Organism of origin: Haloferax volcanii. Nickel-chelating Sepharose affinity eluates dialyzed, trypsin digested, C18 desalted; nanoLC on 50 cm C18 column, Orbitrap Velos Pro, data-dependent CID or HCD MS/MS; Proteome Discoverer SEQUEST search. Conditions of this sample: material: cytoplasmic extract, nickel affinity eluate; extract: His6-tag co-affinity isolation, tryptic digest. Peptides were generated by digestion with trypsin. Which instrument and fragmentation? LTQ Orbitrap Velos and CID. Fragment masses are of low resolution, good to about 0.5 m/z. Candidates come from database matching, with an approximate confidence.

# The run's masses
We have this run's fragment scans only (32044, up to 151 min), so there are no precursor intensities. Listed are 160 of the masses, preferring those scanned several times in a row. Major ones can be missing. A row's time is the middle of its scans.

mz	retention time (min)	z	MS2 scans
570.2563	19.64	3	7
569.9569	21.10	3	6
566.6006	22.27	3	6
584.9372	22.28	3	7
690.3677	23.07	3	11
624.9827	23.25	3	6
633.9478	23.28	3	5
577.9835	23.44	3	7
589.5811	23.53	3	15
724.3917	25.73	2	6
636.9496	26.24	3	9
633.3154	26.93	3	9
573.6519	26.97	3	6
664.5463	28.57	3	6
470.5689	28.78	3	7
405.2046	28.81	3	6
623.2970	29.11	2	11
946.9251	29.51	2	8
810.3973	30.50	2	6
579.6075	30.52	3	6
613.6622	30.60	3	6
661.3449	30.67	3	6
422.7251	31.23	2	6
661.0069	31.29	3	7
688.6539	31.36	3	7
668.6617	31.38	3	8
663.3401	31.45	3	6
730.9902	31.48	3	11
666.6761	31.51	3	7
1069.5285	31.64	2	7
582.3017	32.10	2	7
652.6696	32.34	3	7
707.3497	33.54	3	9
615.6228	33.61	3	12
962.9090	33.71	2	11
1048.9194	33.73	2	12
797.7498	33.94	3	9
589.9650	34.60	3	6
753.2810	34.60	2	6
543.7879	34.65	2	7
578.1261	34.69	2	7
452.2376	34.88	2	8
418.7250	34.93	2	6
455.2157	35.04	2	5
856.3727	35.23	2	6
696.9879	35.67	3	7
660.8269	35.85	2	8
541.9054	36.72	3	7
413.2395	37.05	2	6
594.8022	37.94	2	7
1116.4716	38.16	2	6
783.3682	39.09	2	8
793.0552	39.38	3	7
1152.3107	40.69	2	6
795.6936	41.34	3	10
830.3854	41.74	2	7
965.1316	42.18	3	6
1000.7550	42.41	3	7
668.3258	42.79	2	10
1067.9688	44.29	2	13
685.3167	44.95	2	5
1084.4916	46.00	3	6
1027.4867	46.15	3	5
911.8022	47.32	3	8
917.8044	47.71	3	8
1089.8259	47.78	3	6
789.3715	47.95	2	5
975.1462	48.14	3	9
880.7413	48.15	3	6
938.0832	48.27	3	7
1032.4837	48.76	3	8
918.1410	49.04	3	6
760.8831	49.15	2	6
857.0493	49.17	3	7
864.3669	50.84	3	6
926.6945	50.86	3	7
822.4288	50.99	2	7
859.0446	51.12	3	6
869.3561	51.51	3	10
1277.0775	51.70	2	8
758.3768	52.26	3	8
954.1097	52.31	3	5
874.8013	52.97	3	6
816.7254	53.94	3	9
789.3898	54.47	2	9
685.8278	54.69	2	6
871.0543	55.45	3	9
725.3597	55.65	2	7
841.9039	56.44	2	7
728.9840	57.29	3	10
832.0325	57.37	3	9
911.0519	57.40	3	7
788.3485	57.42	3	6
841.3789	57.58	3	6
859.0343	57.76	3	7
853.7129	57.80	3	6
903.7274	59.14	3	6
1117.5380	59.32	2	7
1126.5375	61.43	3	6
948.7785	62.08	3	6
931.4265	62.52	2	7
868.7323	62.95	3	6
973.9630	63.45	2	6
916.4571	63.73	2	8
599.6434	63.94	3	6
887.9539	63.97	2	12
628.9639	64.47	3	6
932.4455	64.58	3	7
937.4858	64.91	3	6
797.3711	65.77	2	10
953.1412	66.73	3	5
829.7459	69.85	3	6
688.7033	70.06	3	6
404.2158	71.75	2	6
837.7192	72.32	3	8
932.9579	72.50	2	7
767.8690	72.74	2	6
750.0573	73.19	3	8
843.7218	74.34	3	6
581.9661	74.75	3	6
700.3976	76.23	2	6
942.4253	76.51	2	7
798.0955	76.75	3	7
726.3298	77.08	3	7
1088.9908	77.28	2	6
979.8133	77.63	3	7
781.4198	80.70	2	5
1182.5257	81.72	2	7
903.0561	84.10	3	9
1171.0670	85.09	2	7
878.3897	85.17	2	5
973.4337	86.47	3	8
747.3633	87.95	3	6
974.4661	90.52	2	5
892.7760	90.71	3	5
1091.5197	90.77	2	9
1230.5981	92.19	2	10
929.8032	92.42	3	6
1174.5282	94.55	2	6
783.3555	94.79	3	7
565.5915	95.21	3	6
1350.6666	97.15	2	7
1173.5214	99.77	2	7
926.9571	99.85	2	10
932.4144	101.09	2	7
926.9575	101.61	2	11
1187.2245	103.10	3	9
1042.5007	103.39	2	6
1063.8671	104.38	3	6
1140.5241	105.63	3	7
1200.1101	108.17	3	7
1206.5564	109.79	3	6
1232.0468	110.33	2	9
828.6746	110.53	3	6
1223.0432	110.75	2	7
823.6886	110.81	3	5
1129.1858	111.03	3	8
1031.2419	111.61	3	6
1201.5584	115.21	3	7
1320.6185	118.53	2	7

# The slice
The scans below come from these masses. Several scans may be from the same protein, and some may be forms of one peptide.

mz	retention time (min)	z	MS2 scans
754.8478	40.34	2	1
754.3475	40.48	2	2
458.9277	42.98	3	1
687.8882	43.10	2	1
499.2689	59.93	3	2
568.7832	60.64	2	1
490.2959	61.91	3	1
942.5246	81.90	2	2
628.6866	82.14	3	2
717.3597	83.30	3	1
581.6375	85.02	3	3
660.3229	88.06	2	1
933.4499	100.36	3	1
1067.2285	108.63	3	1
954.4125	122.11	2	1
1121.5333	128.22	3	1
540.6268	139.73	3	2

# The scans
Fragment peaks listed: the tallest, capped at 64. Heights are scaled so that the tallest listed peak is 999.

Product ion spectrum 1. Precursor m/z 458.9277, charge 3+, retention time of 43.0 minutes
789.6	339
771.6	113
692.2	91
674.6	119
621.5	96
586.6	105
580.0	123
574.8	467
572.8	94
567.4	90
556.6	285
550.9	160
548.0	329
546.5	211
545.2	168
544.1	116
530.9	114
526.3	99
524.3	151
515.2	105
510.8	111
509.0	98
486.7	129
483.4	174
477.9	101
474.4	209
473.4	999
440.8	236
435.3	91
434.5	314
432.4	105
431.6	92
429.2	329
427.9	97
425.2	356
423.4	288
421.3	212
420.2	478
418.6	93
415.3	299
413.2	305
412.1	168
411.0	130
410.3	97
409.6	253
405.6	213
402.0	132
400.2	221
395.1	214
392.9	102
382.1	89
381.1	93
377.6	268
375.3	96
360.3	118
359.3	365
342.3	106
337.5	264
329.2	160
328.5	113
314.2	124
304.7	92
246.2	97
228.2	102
Suggested sequence: GGIGKSTTSINLAR
Probability correct: 0.99
Source protein: AAA family ATPase (FQA18_01030, A0A558GFD4)
Interpreted peaks: 228.2 -> b3 or y2-H2O; 246.2 -> y2; 359.3 -> y3; 360.3 -> y3 isotope; 413.2 -> b5; 473.4 -> y4; 474.4 -> y4 isotope; 509.0 -> b11++; 574.8 -> y11++; 586.6 -> y5; 789.6 -> b9

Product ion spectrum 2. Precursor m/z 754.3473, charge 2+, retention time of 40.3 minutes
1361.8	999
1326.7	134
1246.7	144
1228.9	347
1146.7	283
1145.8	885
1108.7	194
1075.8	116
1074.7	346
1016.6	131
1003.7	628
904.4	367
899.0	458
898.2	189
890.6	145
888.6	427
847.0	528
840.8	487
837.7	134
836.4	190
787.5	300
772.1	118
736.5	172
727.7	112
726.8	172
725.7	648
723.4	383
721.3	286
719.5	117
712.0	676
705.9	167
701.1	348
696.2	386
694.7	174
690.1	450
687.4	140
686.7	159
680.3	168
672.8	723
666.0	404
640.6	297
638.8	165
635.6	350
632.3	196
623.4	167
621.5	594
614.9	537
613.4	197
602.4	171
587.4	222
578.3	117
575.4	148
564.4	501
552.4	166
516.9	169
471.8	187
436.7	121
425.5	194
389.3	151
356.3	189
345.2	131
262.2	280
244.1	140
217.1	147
Suggested sequence: LSSRDLDTDAATDQ
Probability correct: 0.99
Source protein: MBL fold metallo-hydrolase (JK351_17755, A0A8T5CU65)
Interpreted peaks: 262.2 -> y2; 602.4 -> y6-H2O; 787.5 -> b7; 836.4 -> y8; 888.6 -> b8; 1003.7 -> b9; 1074.7 -> b10; 1075.8 -> b10 isotope; 1145.8 -> b11; 1146.7 -> b11 isotope; 1246.7 -> b12; 1361.8 -> b13

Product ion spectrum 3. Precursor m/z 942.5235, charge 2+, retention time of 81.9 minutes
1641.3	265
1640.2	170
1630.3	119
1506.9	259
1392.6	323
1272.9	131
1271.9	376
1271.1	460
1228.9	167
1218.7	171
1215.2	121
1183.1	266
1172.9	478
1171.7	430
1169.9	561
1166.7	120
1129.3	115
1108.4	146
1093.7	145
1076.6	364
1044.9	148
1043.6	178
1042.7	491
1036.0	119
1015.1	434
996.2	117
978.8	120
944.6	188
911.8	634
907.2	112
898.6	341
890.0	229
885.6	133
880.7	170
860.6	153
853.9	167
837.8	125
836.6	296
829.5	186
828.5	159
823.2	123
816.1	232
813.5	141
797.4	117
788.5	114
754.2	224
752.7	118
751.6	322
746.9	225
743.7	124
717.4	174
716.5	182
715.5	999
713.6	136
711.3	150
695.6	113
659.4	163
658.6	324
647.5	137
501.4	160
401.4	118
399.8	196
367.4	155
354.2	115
Suggested sequence: VLSEGKVELTLGPTVDAR
Probability correct: 0.90
Source protein: Uncharacterized protein (JK351_07510, A0A8T5CNF1)
Interpreted peaks: 401.4 -> a4; 658.6 -> y6; 695.6 -> b7-H2O; 713.6 -> b7; 715.5 -> y7; 716.5 -> y7 isotope; 828.5 -> y8; 836.6 -> y16++; 1042.7 -> y10; 1043.6 -> y10 isotope; 1169.9 -> b11; 1171.7 -> y11; 1271.1 -> y12; 1271.9 -> y12 isotope; 1506.9 -> b15-NH3

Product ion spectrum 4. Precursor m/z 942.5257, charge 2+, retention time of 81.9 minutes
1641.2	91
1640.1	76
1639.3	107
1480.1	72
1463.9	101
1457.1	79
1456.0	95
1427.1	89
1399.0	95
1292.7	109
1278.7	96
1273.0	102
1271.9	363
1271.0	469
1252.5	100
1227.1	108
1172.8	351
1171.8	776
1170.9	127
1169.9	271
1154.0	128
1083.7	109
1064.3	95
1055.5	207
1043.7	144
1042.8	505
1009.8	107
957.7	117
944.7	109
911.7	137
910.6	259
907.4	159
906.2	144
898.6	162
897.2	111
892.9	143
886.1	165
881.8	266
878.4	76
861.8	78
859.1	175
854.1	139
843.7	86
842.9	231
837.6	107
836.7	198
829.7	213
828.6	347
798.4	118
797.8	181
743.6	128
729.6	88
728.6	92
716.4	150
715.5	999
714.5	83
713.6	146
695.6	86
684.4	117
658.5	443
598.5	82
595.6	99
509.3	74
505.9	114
The same precursor as scan 3 and at about the same time. The peaks in common include scan 3's b11, y6, y7, y8, y10, y11, y12 and y16++.
Suggested sequence: VLSEGKVELTLGPTVDAR
Probability correct: 0.99
Source protein: Uncharacterized protein (JK351_07510, A0A8T5CNF1)
Interpreted peaks: 658.5 -> y6; 695.6 -> b7-H2O; 713.6 -> b7; 714.5 -> b7 isotope; 715.5 -> y7; 716.4 -> y7 isotope; 728.6 -> y14++; 828.6 -> y8; 829.7 -> y8 isotope; 836.7 -> y16++; 842.9 -> b8; 843.7 -> b8 isotope; 1042.8 -> y10; 1043.7 -> y10 isotope; 1169.9 -> b11; 1170.9 -> b11 isotope; 1171.8 -> y11; 1172.8 -> y11 isotope; 1271.0 -> y12; 1271.9 -> y12 isotope; 1399.0 -> y13; 1456.0 -> y14; 1457.1 -> y14 isotope; 1639.3 -> b16; 1640.1 -> b16 isotope

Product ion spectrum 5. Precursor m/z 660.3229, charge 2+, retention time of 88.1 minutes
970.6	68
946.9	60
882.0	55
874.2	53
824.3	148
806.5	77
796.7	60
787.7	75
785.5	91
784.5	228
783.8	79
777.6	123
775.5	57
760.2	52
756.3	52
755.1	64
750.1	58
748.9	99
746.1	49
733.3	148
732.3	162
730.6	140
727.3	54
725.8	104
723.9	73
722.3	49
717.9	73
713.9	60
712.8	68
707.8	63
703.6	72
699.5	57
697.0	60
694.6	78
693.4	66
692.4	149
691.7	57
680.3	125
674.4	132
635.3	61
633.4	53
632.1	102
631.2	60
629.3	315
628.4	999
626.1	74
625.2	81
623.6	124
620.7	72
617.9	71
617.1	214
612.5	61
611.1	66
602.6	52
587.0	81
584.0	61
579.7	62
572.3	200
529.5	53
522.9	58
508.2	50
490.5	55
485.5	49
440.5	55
Suggested sequence: FDSWGVPIEGGR
Probability correct: 0.99
Source protein: Uncharacterized protein (JK351_07510, A0A8T5CNF1)
Interpreted peaks: 508.2 -> a4; 587.0 -> y11++; 628.4 -> y6; 629.3 -> y6 isotope; 674.4 -> b6-H2O; 692.4 -> b6; 693.4 -> b6 isotope; 727.3 -> y7; 784.5 -> y8; 785.5 -> y8 isotope; 970.6 -> y9

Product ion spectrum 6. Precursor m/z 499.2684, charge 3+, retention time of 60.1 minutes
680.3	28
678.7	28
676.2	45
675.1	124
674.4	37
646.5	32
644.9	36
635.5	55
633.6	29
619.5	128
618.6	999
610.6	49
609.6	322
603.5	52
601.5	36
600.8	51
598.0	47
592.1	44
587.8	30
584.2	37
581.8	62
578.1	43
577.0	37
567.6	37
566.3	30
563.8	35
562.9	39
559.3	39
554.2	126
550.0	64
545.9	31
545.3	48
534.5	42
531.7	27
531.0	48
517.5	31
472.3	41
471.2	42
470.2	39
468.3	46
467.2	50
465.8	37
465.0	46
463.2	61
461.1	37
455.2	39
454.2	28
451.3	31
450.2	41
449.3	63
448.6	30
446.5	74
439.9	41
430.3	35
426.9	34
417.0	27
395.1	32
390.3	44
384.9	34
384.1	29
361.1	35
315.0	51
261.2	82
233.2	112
Suggested sequence: FLEITSGDHHVLK
Probability correct: 0.90
Source protein: Right-handed parallel beta-helix repeat-containing protein (G3A49_05060, A0A6C0UQ28)
Interpreted peaks: 233.2 -> a2; 261.2 -> b2; 554.2 -> y10++; 609.6 -> y11-H2O++ or b11-H2O++; 618.6 -> y11++; 675.1 -> y12++

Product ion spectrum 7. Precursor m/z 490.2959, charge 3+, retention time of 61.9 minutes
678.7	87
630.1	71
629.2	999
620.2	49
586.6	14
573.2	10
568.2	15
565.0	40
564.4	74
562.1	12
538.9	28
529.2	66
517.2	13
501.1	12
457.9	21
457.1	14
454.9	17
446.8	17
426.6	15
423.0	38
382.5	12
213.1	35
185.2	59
Suggested sequence: LVEALVSKPNIASK
Probability correct: 0.90
Source protein: AAA family ATPase (FQA18_01030, A0A558GFD4)
Interpreted peaks: 185.2 -> a2; 213.1 -> b2; 423.0 -> y8++; 529.2 -> y10++; 564.4 -> y11++; 629.2 -> y6 or y12++; 678.7 -> y13++

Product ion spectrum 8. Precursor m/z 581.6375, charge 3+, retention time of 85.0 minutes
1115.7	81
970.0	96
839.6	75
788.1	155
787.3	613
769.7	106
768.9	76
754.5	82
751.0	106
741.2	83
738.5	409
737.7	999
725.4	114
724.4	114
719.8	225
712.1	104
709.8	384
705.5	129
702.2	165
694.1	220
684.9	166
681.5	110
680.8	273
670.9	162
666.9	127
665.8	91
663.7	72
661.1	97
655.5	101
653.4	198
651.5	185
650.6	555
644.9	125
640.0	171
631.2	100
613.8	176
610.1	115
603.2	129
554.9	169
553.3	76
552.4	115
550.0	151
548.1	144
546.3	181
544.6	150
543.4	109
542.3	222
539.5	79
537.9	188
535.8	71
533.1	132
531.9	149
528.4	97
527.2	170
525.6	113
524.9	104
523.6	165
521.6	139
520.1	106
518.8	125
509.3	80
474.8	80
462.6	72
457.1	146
Suggested sequence: GIVSSPTWAGHGGFTLR
Probability correct: 0.85
Source protein: Right-handed parallel beta-helix repeat-containing protein (G3A49_05060, A0A6C0UQ28)
Interpreted peaks: 650.6 -> y12++; 694.1 -> y13++; 737.7 -> y14++; 787.3 -> y7 or y15++

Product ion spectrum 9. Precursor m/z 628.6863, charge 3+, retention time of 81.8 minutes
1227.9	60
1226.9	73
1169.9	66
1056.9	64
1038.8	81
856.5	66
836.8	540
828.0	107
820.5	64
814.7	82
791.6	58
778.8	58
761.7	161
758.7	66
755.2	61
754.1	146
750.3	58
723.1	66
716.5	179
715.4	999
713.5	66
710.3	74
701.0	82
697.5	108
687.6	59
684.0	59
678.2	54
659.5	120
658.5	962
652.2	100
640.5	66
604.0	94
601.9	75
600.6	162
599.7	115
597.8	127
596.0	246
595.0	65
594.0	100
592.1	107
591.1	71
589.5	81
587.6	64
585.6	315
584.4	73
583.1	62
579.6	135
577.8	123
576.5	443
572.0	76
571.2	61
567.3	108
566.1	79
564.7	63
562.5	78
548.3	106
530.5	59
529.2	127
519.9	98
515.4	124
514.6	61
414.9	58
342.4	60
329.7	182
Same neutral mass as scan 4, at another charge and at about the same time. Shared peaks include scan 4's b7, b11, y6, y7 and y16++.
Suggested sequence: VLSEGKVELTLGPTVDAR
Probability correct: 0.90
Source protein: Uncharacterized protein (JK351_07510, A0A8T5CNF1)
Interpreted peaks: 329.7 -> y6++; 414.9 -> y8++; 519.9 -> b10-H2O++; 529.2 -> b10++ or y15+++; 576.5 -> b11-H2O++; 585.6 -> b11++; 596.0 -> y17+++; 640.5 -> y6-H2O; 658.5 -> y6; 659.5 -> y6 isotope; 697.5 -> y7-H2O; 713.5 -> b7; 715.4 -> y7; 716.5 -> y7 isotope; 836.8 -> y16++; 1169.9 -> b11; 1226.9 -> b12; 1227.9 -> b12 isotope

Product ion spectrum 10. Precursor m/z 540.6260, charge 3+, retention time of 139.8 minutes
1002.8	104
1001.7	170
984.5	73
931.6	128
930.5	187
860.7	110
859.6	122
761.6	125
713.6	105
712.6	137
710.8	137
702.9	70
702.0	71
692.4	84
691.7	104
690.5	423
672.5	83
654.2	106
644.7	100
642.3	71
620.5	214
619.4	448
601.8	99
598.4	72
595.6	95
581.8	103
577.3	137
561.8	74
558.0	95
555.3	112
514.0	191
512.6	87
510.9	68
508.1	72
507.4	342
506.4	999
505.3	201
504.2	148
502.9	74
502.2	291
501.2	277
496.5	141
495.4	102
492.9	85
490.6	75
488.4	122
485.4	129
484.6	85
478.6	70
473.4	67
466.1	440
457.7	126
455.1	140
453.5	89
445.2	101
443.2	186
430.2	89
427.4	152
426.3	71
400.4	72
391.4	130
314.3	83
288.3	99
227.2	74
Suggested sequence: no confident match

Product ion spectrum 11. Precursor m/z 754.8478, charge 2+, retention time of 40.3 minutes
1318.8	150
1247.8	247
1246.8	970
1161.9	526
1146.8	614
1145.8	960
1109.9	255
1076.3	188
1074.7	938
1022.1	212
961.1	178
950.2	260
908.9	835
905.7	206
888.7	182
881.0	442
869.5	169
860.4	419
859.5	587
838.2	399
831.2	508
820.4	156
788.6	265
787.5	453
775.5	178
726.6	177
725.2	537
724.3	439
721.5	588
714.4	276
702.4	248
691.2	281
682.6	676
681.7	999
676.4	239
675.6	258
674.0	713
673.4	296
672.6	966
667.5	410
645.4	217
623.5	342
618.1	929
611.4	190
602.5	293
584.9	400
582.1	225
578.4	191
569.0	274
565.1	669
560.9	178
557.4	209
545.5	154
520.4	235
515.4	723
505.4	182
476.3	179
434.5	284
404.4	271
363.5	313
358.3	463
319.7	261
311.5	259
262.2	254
Suggested sequence: LSSRDLDTDAATDQ at M+1
Probability correct: 0.99
Source protein: MBL fold metallo-hydrolase (JK351_17755, A0A8T5CU65)
Interpreted peaks: 262.2 -> y2; 363.5 -> y3; 434.5 -> y4; 505.4 -> y5; 672.6 -> b6; 681.7 -> b13++; 721.5 -> y7; 787.5 -> b7; 788.6 -> b7 isotope; 888.7 -> b8; 1074.7 -> b10; 1145.8 -> b11; 1146.8 -> b11 isotope; 1246.8 -> b12; 1247.8 -> b12 isotope

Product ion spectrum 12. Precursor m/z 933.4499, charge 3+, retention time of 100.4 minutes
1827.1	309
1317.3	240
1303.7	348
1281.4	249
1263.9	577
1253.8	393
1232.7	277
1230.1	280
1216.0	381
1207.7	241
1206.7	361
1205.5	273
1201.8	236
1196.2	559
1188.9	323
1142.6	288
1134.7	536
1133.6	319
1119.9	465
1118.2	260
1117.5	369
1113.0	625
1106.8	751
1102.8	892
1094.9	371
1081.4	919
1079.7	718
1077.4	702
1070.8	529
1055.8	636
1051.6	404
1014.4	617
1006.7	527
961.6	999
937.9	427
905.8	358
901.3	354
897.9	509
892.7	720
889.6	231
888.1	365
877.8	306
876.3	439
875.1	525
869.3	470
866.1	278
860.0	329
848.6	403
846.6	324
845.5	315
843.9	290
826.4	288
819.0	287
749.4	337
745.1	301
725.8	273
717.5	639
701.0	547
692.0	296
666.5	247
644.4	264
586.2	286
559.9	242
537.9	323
Suggested sequence: unassigned

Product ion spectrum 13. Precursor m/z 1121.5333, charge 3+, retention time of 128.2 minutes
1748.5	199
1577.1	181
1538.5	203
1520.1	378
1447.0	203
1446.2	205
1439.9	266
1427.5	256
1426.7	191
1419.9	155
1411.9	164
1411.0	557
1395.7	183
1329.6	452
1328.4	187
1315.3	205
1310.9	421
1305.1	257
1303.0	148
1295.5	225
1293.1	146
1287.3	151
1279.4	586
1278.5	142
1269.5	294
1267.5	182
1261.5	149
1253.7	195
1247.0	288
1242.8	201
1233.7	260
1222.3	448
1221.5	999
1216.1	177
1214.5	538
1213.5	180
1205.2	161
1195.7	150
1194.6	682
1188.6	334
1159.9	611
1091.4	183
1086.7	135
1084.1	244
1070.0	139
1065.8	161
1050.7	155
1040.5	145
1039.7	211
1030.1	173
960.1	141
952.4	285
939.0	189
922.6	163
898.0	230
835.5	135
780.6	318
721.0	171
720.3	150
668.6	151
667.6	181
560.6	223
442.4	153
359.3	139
Suggested sequence: LPNFAYTDPDVFEAIDDGEWDGDLPKPGIR
Probability correct: 0.99
Source protein: AAA family ATPase (FQA18_01030, A0A558GFD4)
Interpreted peaks: 442.4 -> y4; 667.6 -> y6; 780.6 -> y7; 835.5 -> y15++; 922.6 -> b8; 952.4 -> y9; 1050.7 -> y10-NH3; 1065.8 -> y19++; 1084.1 -> y29+++; 1221.5 -> y22++; 1233.7 -> b11; 1253.7 -> y11; 1329.6 -> y24++; 1411.0 -> y25++; 1439.9 -> y13; 1446.2 -> y26++; 1520.1 -> y27++; 1538.5 -> b28++; 1577.1 -> y28++

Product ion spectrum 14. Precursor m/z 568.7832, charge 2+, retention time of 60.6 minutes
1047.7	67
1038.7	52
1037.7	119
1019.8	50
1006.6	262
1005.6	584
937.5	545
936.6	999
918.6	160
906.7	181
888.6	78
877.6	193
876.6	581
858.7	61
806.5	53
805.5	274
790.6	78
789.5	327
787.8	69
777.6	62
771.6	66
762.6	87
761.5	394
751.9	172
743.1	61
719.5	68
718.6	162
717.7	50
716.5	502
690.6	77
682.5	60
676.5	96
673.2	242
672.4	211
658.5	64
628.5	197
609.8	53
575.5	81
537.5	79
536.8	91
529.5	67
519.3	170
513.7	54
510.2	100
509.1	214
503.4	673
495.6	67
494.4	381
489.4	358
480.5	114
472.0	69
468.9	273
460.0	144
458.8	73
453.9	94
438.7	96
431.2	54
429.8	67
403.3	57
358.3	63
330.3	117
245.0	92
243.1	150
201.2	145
Suggested sequence: VTFARDADEL
Probability correct: 0.99
Source protein: Uncharacterized protein (JK351_07510, A0A8T5CNF1)
Interpreted peaks: 201.2 -> b2; 330.3 -> b3-H2O; 358.3 -> y3-H2O; 460.0 -> y8-H2O++; 468.9 -> y8++; 503.4 -> b9++; 519.3 -> y9++; 575.5 -> b5; 672.4 -> b6-H2O; 690.6 -> b6; 718.6 -> y6; 719.5 -> y6 isotope; 761.5 -> b7; 762.6 -> b7 isotope; 771.6 -> y7-H2O; 789.5 -> y7; 790.6 -> y7 isotope; 876.6 -> b8; 877.6 -> b8 isotope; 918.6 -> y8-H2O; 936.6 -> y8; 937.5 -> y8 isotope; 1005.6 -> b9; 1006.6 -> b9 isotope; 1037.7 -> y9; 1038.7 -> y9 isotope

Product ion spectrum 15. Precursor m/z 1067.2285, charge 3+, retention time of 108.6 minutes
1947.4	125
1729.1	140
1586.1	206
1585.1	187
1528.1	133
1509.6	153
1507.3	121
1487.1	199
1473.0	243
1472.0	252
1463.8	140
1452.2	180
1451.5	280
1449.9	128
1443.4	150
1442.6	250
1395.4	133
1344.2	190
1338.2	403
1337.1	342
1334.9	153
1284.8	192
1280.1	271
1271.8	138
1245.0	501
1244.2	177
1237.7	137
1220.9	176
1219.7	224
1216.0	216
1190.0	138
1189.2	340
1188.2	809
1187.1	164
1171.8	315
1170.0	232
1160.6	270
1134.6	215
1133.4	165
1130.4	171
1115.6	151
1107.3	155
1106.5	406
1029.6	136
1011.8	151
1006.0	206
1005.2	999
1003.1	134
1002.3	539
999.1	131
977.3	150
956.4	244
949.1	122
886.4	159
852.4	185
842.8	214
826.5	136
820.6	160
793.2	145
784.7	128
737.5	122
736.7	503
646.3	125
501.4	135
Suggested sequence: GKLNDNALYATQNLVLPMRPESGALSGLEK
Probability correct: 0.90
Source protein: AAA family ATPase (FQA18_01030, A0A558GFD4)
Interpreted peaks: 646.3 -> y6; 736.7 -> y14++; 793.2 -> y15++; 826.5 -> b8; 842.8 -> y16++; 852.4 -> b24+++; 956.4 -> y18++; 1106.5 -> y21++; 1170.0 -> b21++; 1244.2 -> y23++; 1280.1 -> y24++; 1337.1 -> y25++; 1451.5 -> y27++; 1472.0 -> y14; 1473.0 -> y14 isotope

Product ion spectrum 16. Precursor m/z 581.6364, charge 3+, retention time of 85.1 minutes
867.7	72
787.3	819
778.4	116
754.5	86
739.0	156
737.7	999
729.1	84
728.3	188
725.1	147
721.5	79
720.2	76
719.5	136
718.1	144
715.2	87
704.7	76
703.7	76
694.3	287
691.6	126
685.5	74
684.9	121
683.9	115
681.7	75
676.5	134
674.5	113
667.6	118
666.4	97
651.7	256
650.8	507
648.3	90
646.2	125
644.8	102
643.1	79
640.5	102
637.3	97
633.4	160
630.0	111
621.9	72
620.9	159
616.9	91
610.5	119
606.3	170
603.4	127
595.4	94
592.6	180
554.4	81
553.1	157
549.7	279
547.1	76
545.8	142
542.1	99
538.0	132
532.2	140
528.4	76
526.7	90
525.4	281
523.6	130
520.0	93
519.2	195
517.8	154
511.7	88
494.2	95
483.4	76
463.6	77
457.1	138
Suggested sequence: GIVSSPTWAGHGGFTLR
Probability correct: 0.90
Source protein: Right-handed parallel beta-helix repeat-containing protein (G3A49_05060, A0A6C0UQ28)
Interpreted peaks: 650.8 -> y12++; 728.3 -> b15++ or y14-H2O++; 737.7 -> y14++; 787.3 -> y7 or y15++

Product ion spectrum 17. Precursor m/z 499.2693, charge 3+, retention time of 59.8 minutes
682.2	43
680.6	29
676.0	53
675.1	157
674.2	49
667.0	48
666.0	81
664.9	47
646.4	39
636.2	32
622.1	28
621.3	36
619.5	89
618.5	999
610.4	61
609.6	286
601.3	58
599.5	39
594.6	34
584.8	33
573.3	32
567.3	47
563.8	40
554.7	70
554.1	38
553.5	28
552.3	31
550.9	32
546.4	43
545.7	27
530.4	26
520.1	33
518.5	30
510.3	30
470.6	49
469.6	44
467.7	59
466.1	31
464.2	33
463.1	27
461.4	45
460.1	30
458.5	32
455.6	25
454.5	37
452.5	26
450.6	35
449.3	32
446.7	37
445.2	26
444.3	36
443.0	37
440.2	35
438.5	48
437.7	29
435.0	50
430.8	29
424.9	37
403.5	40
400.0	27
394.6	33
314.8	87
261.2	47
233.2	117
The same precursor as scan 6 and at about the same time. Shared peaks include scan 6's b2, y11++ and y12++.
Suggested sequence: FLEITSGDHHVLK
Probability correct: 0.55
Source protein: Right-handed parallel beta-helix repeat-containing protein (G3A49_05060, A0A6C0UQ28), if the peptide is right
Interpreted peaks: 233.2 -> a2; 261.2 -> b2; 618.5 -> y11++; 666.0 -> y12-H2O++; 675.1 -> y12++

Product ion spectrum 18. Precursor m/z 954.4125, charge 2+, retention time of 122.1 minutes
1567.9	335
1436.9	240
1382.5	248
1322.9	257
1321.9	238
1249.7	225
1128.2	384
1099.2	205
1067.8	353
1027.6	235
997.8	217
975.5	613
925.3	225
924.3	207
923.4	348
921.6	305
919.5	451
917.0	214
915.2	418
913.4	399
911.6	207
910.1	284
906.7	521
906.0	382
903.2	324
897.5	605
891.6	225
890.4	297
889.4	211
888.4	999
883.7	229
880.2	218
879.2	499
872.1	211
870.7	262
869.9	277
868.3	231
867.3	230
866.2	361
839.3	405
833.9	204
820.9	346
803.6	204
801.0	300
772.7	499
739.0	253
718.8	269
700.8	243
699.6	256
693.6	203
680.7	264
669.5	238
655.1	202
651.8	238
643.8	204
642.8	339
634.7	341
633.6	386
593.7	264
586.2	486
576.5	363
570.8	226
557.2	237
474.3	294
Suggested sequence: no peptide assigned

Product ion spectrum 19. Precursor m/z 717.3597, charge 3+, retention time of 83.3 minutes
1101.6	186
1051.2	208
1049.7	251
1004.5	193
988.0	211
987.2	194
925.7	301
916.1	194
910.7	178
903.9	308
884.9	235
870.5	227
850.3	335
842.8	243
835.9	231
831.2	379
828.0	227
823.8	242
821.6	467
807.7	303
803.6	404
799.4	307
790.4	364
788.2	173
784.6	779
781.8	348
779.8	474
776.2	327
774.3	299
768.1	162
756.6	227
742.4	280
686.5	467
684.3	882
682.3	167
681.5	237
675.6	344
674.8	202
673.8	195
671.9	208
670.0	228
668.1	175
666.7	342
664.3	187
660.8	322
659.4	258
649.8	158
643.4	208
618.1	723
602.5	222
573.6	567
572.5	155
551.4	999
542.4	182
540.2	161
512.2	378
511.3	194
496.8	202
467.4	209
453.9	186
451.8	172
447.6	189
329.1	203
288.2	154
Suggested sequence: VYMREGAELPGYPDGVAGIR
Probability correct: 0.35
Source protein: Right-handed parallel beta-helix repeat-containing protein (G3A49_05060, A0A6C0UQ28), if the peptide is right
Interpreted peaks: 288.2 -> y2; 551.4 -> y11++; 572.5 -> y6; 573.6 -> b10++; 602.5 -> b11++; 784.6 -> y8; 903.9 -> b17++; 1004.5 -> y10; 1049.7 -> b9; 1101.6 -> y11

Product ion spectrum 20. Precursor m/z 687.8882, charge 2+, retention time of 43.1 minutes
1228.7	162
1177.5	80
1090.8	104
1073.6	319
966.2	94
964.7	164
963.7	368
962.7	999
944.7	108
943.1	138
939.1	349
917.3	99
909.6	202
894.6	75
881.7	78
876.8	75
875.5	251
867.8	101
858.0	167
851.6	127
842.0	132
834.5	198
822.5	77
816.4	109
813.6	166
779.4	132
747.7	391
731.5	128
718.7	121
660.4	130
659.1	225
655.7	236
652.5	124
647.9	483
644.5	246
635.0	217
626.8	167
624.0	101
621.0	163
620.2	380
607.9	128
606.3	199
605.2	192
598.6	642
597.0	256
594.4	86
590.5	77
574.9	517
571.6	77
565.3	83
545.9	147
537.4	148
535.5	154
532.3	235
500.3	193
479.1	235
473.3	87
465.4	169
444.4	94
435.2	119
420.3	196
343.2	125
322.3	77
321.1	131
Suggested sequence: GGIGKSTTSINLAR
Probability correct: 0.90
Source protein: AAA family ATPase (FQA18_01030, A0A558GFD4)
Interpreted peaks: 473.3 -> y4; 500.3 -> b6; 545.9 -> y10++; 875.5 -> y8; 962.7 -> y9; 963.7 -> y9 isotope; 1090.8 -> y10

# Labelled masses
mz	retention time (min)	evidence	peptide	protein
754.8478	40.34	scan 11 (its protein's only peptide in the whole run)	LSSRDLDTDAATDQ at M+1	MBL fold metallo-hydrolase (A0A8T5CU65) (rests on one peptide)
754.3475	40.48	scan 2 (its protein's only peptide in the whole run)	LSSRDLDTDAATDQ	MBL fold metallo-hydrolase (A0A8T5CU65) (rests on one peptide)
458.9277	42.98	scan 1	GGIGKSTTSINLAR	AAA family ATPase (A0A558GFD4)
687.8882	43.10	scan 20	GGIGKSTTSINLAR	AAA family ATPase (A0A558GFD4)
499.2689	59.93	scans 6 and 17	FLEITSGDHHVLK	Right-handed parallel beta-helix repeat-containing protein (A0A6C0UQ28)
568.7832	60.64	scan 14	VTFARDADEL	Uncharacterized protein (A0A8T5CNF1)
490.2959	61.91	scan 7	LVEALVSKPNIASK	AAA family ATPase (A0A558GFD4)
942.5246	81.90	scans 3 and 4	VLSEGKVELTLGPTVDAR	Uncharacterized protein (A0A8T5CNF1)
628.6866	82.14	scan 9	VLSEGKVELTLGPTVDAR	Uncharacterized protein (A0A8T5CNF1)
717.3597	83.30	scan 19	VYMREGAELPGYPDGVAGIR (only a guess)	Right-handed parallel beta-helix repeat-containing protein (A0A6C0UQ28), if the peptide is right
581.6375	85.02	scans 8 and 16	GIVSSPTWAGHGGFTLR	Right-handed parallel beta-helix repeat-containing protein (A0A6C0UQ28)
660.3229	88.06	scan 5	FDSWGVPIEGGR	Uncharacterized protein (A0A8T5CNF1)
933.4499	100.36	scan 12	not assigned	-
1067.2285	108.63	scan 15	GKLNDNALYATQNLVLPMRPESGALSGLEK	AAA family ATPase (A0A558GFD4)
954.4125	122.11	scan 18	not assigned	-
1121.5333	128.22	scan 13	LPNFAYTDPDVFEAIDDGEWDGDLPKPGIR	AAA family ATPase (A0A558GFD4)
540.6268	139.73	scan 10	not assigned	-

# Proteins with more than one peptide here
- Scans 1, 7, 13, 15 and 20: 4 peptides of AAA family ATPase (FQA18_01030, A0A558GFD4). These scans cover residues 12-25, 135-164 and 202-245 of its 287 residues.
- Scans 3, 4, 5, 9 and 14: 3 peptides of Uncharacterized protein (JK351_07510, A0A8T5CNF1). These scans cover residues 85-124 of its 124 residues.
- Scans 6, 8 and 16: 2 peptides of Right-handed parallel beta-helix repeat-containing protein (G3A49_05060, A0A6C0UQ28). These scans cover residues 143-155 and 355-371 of its 918 residues. Scans 17 and 19 may belong here too.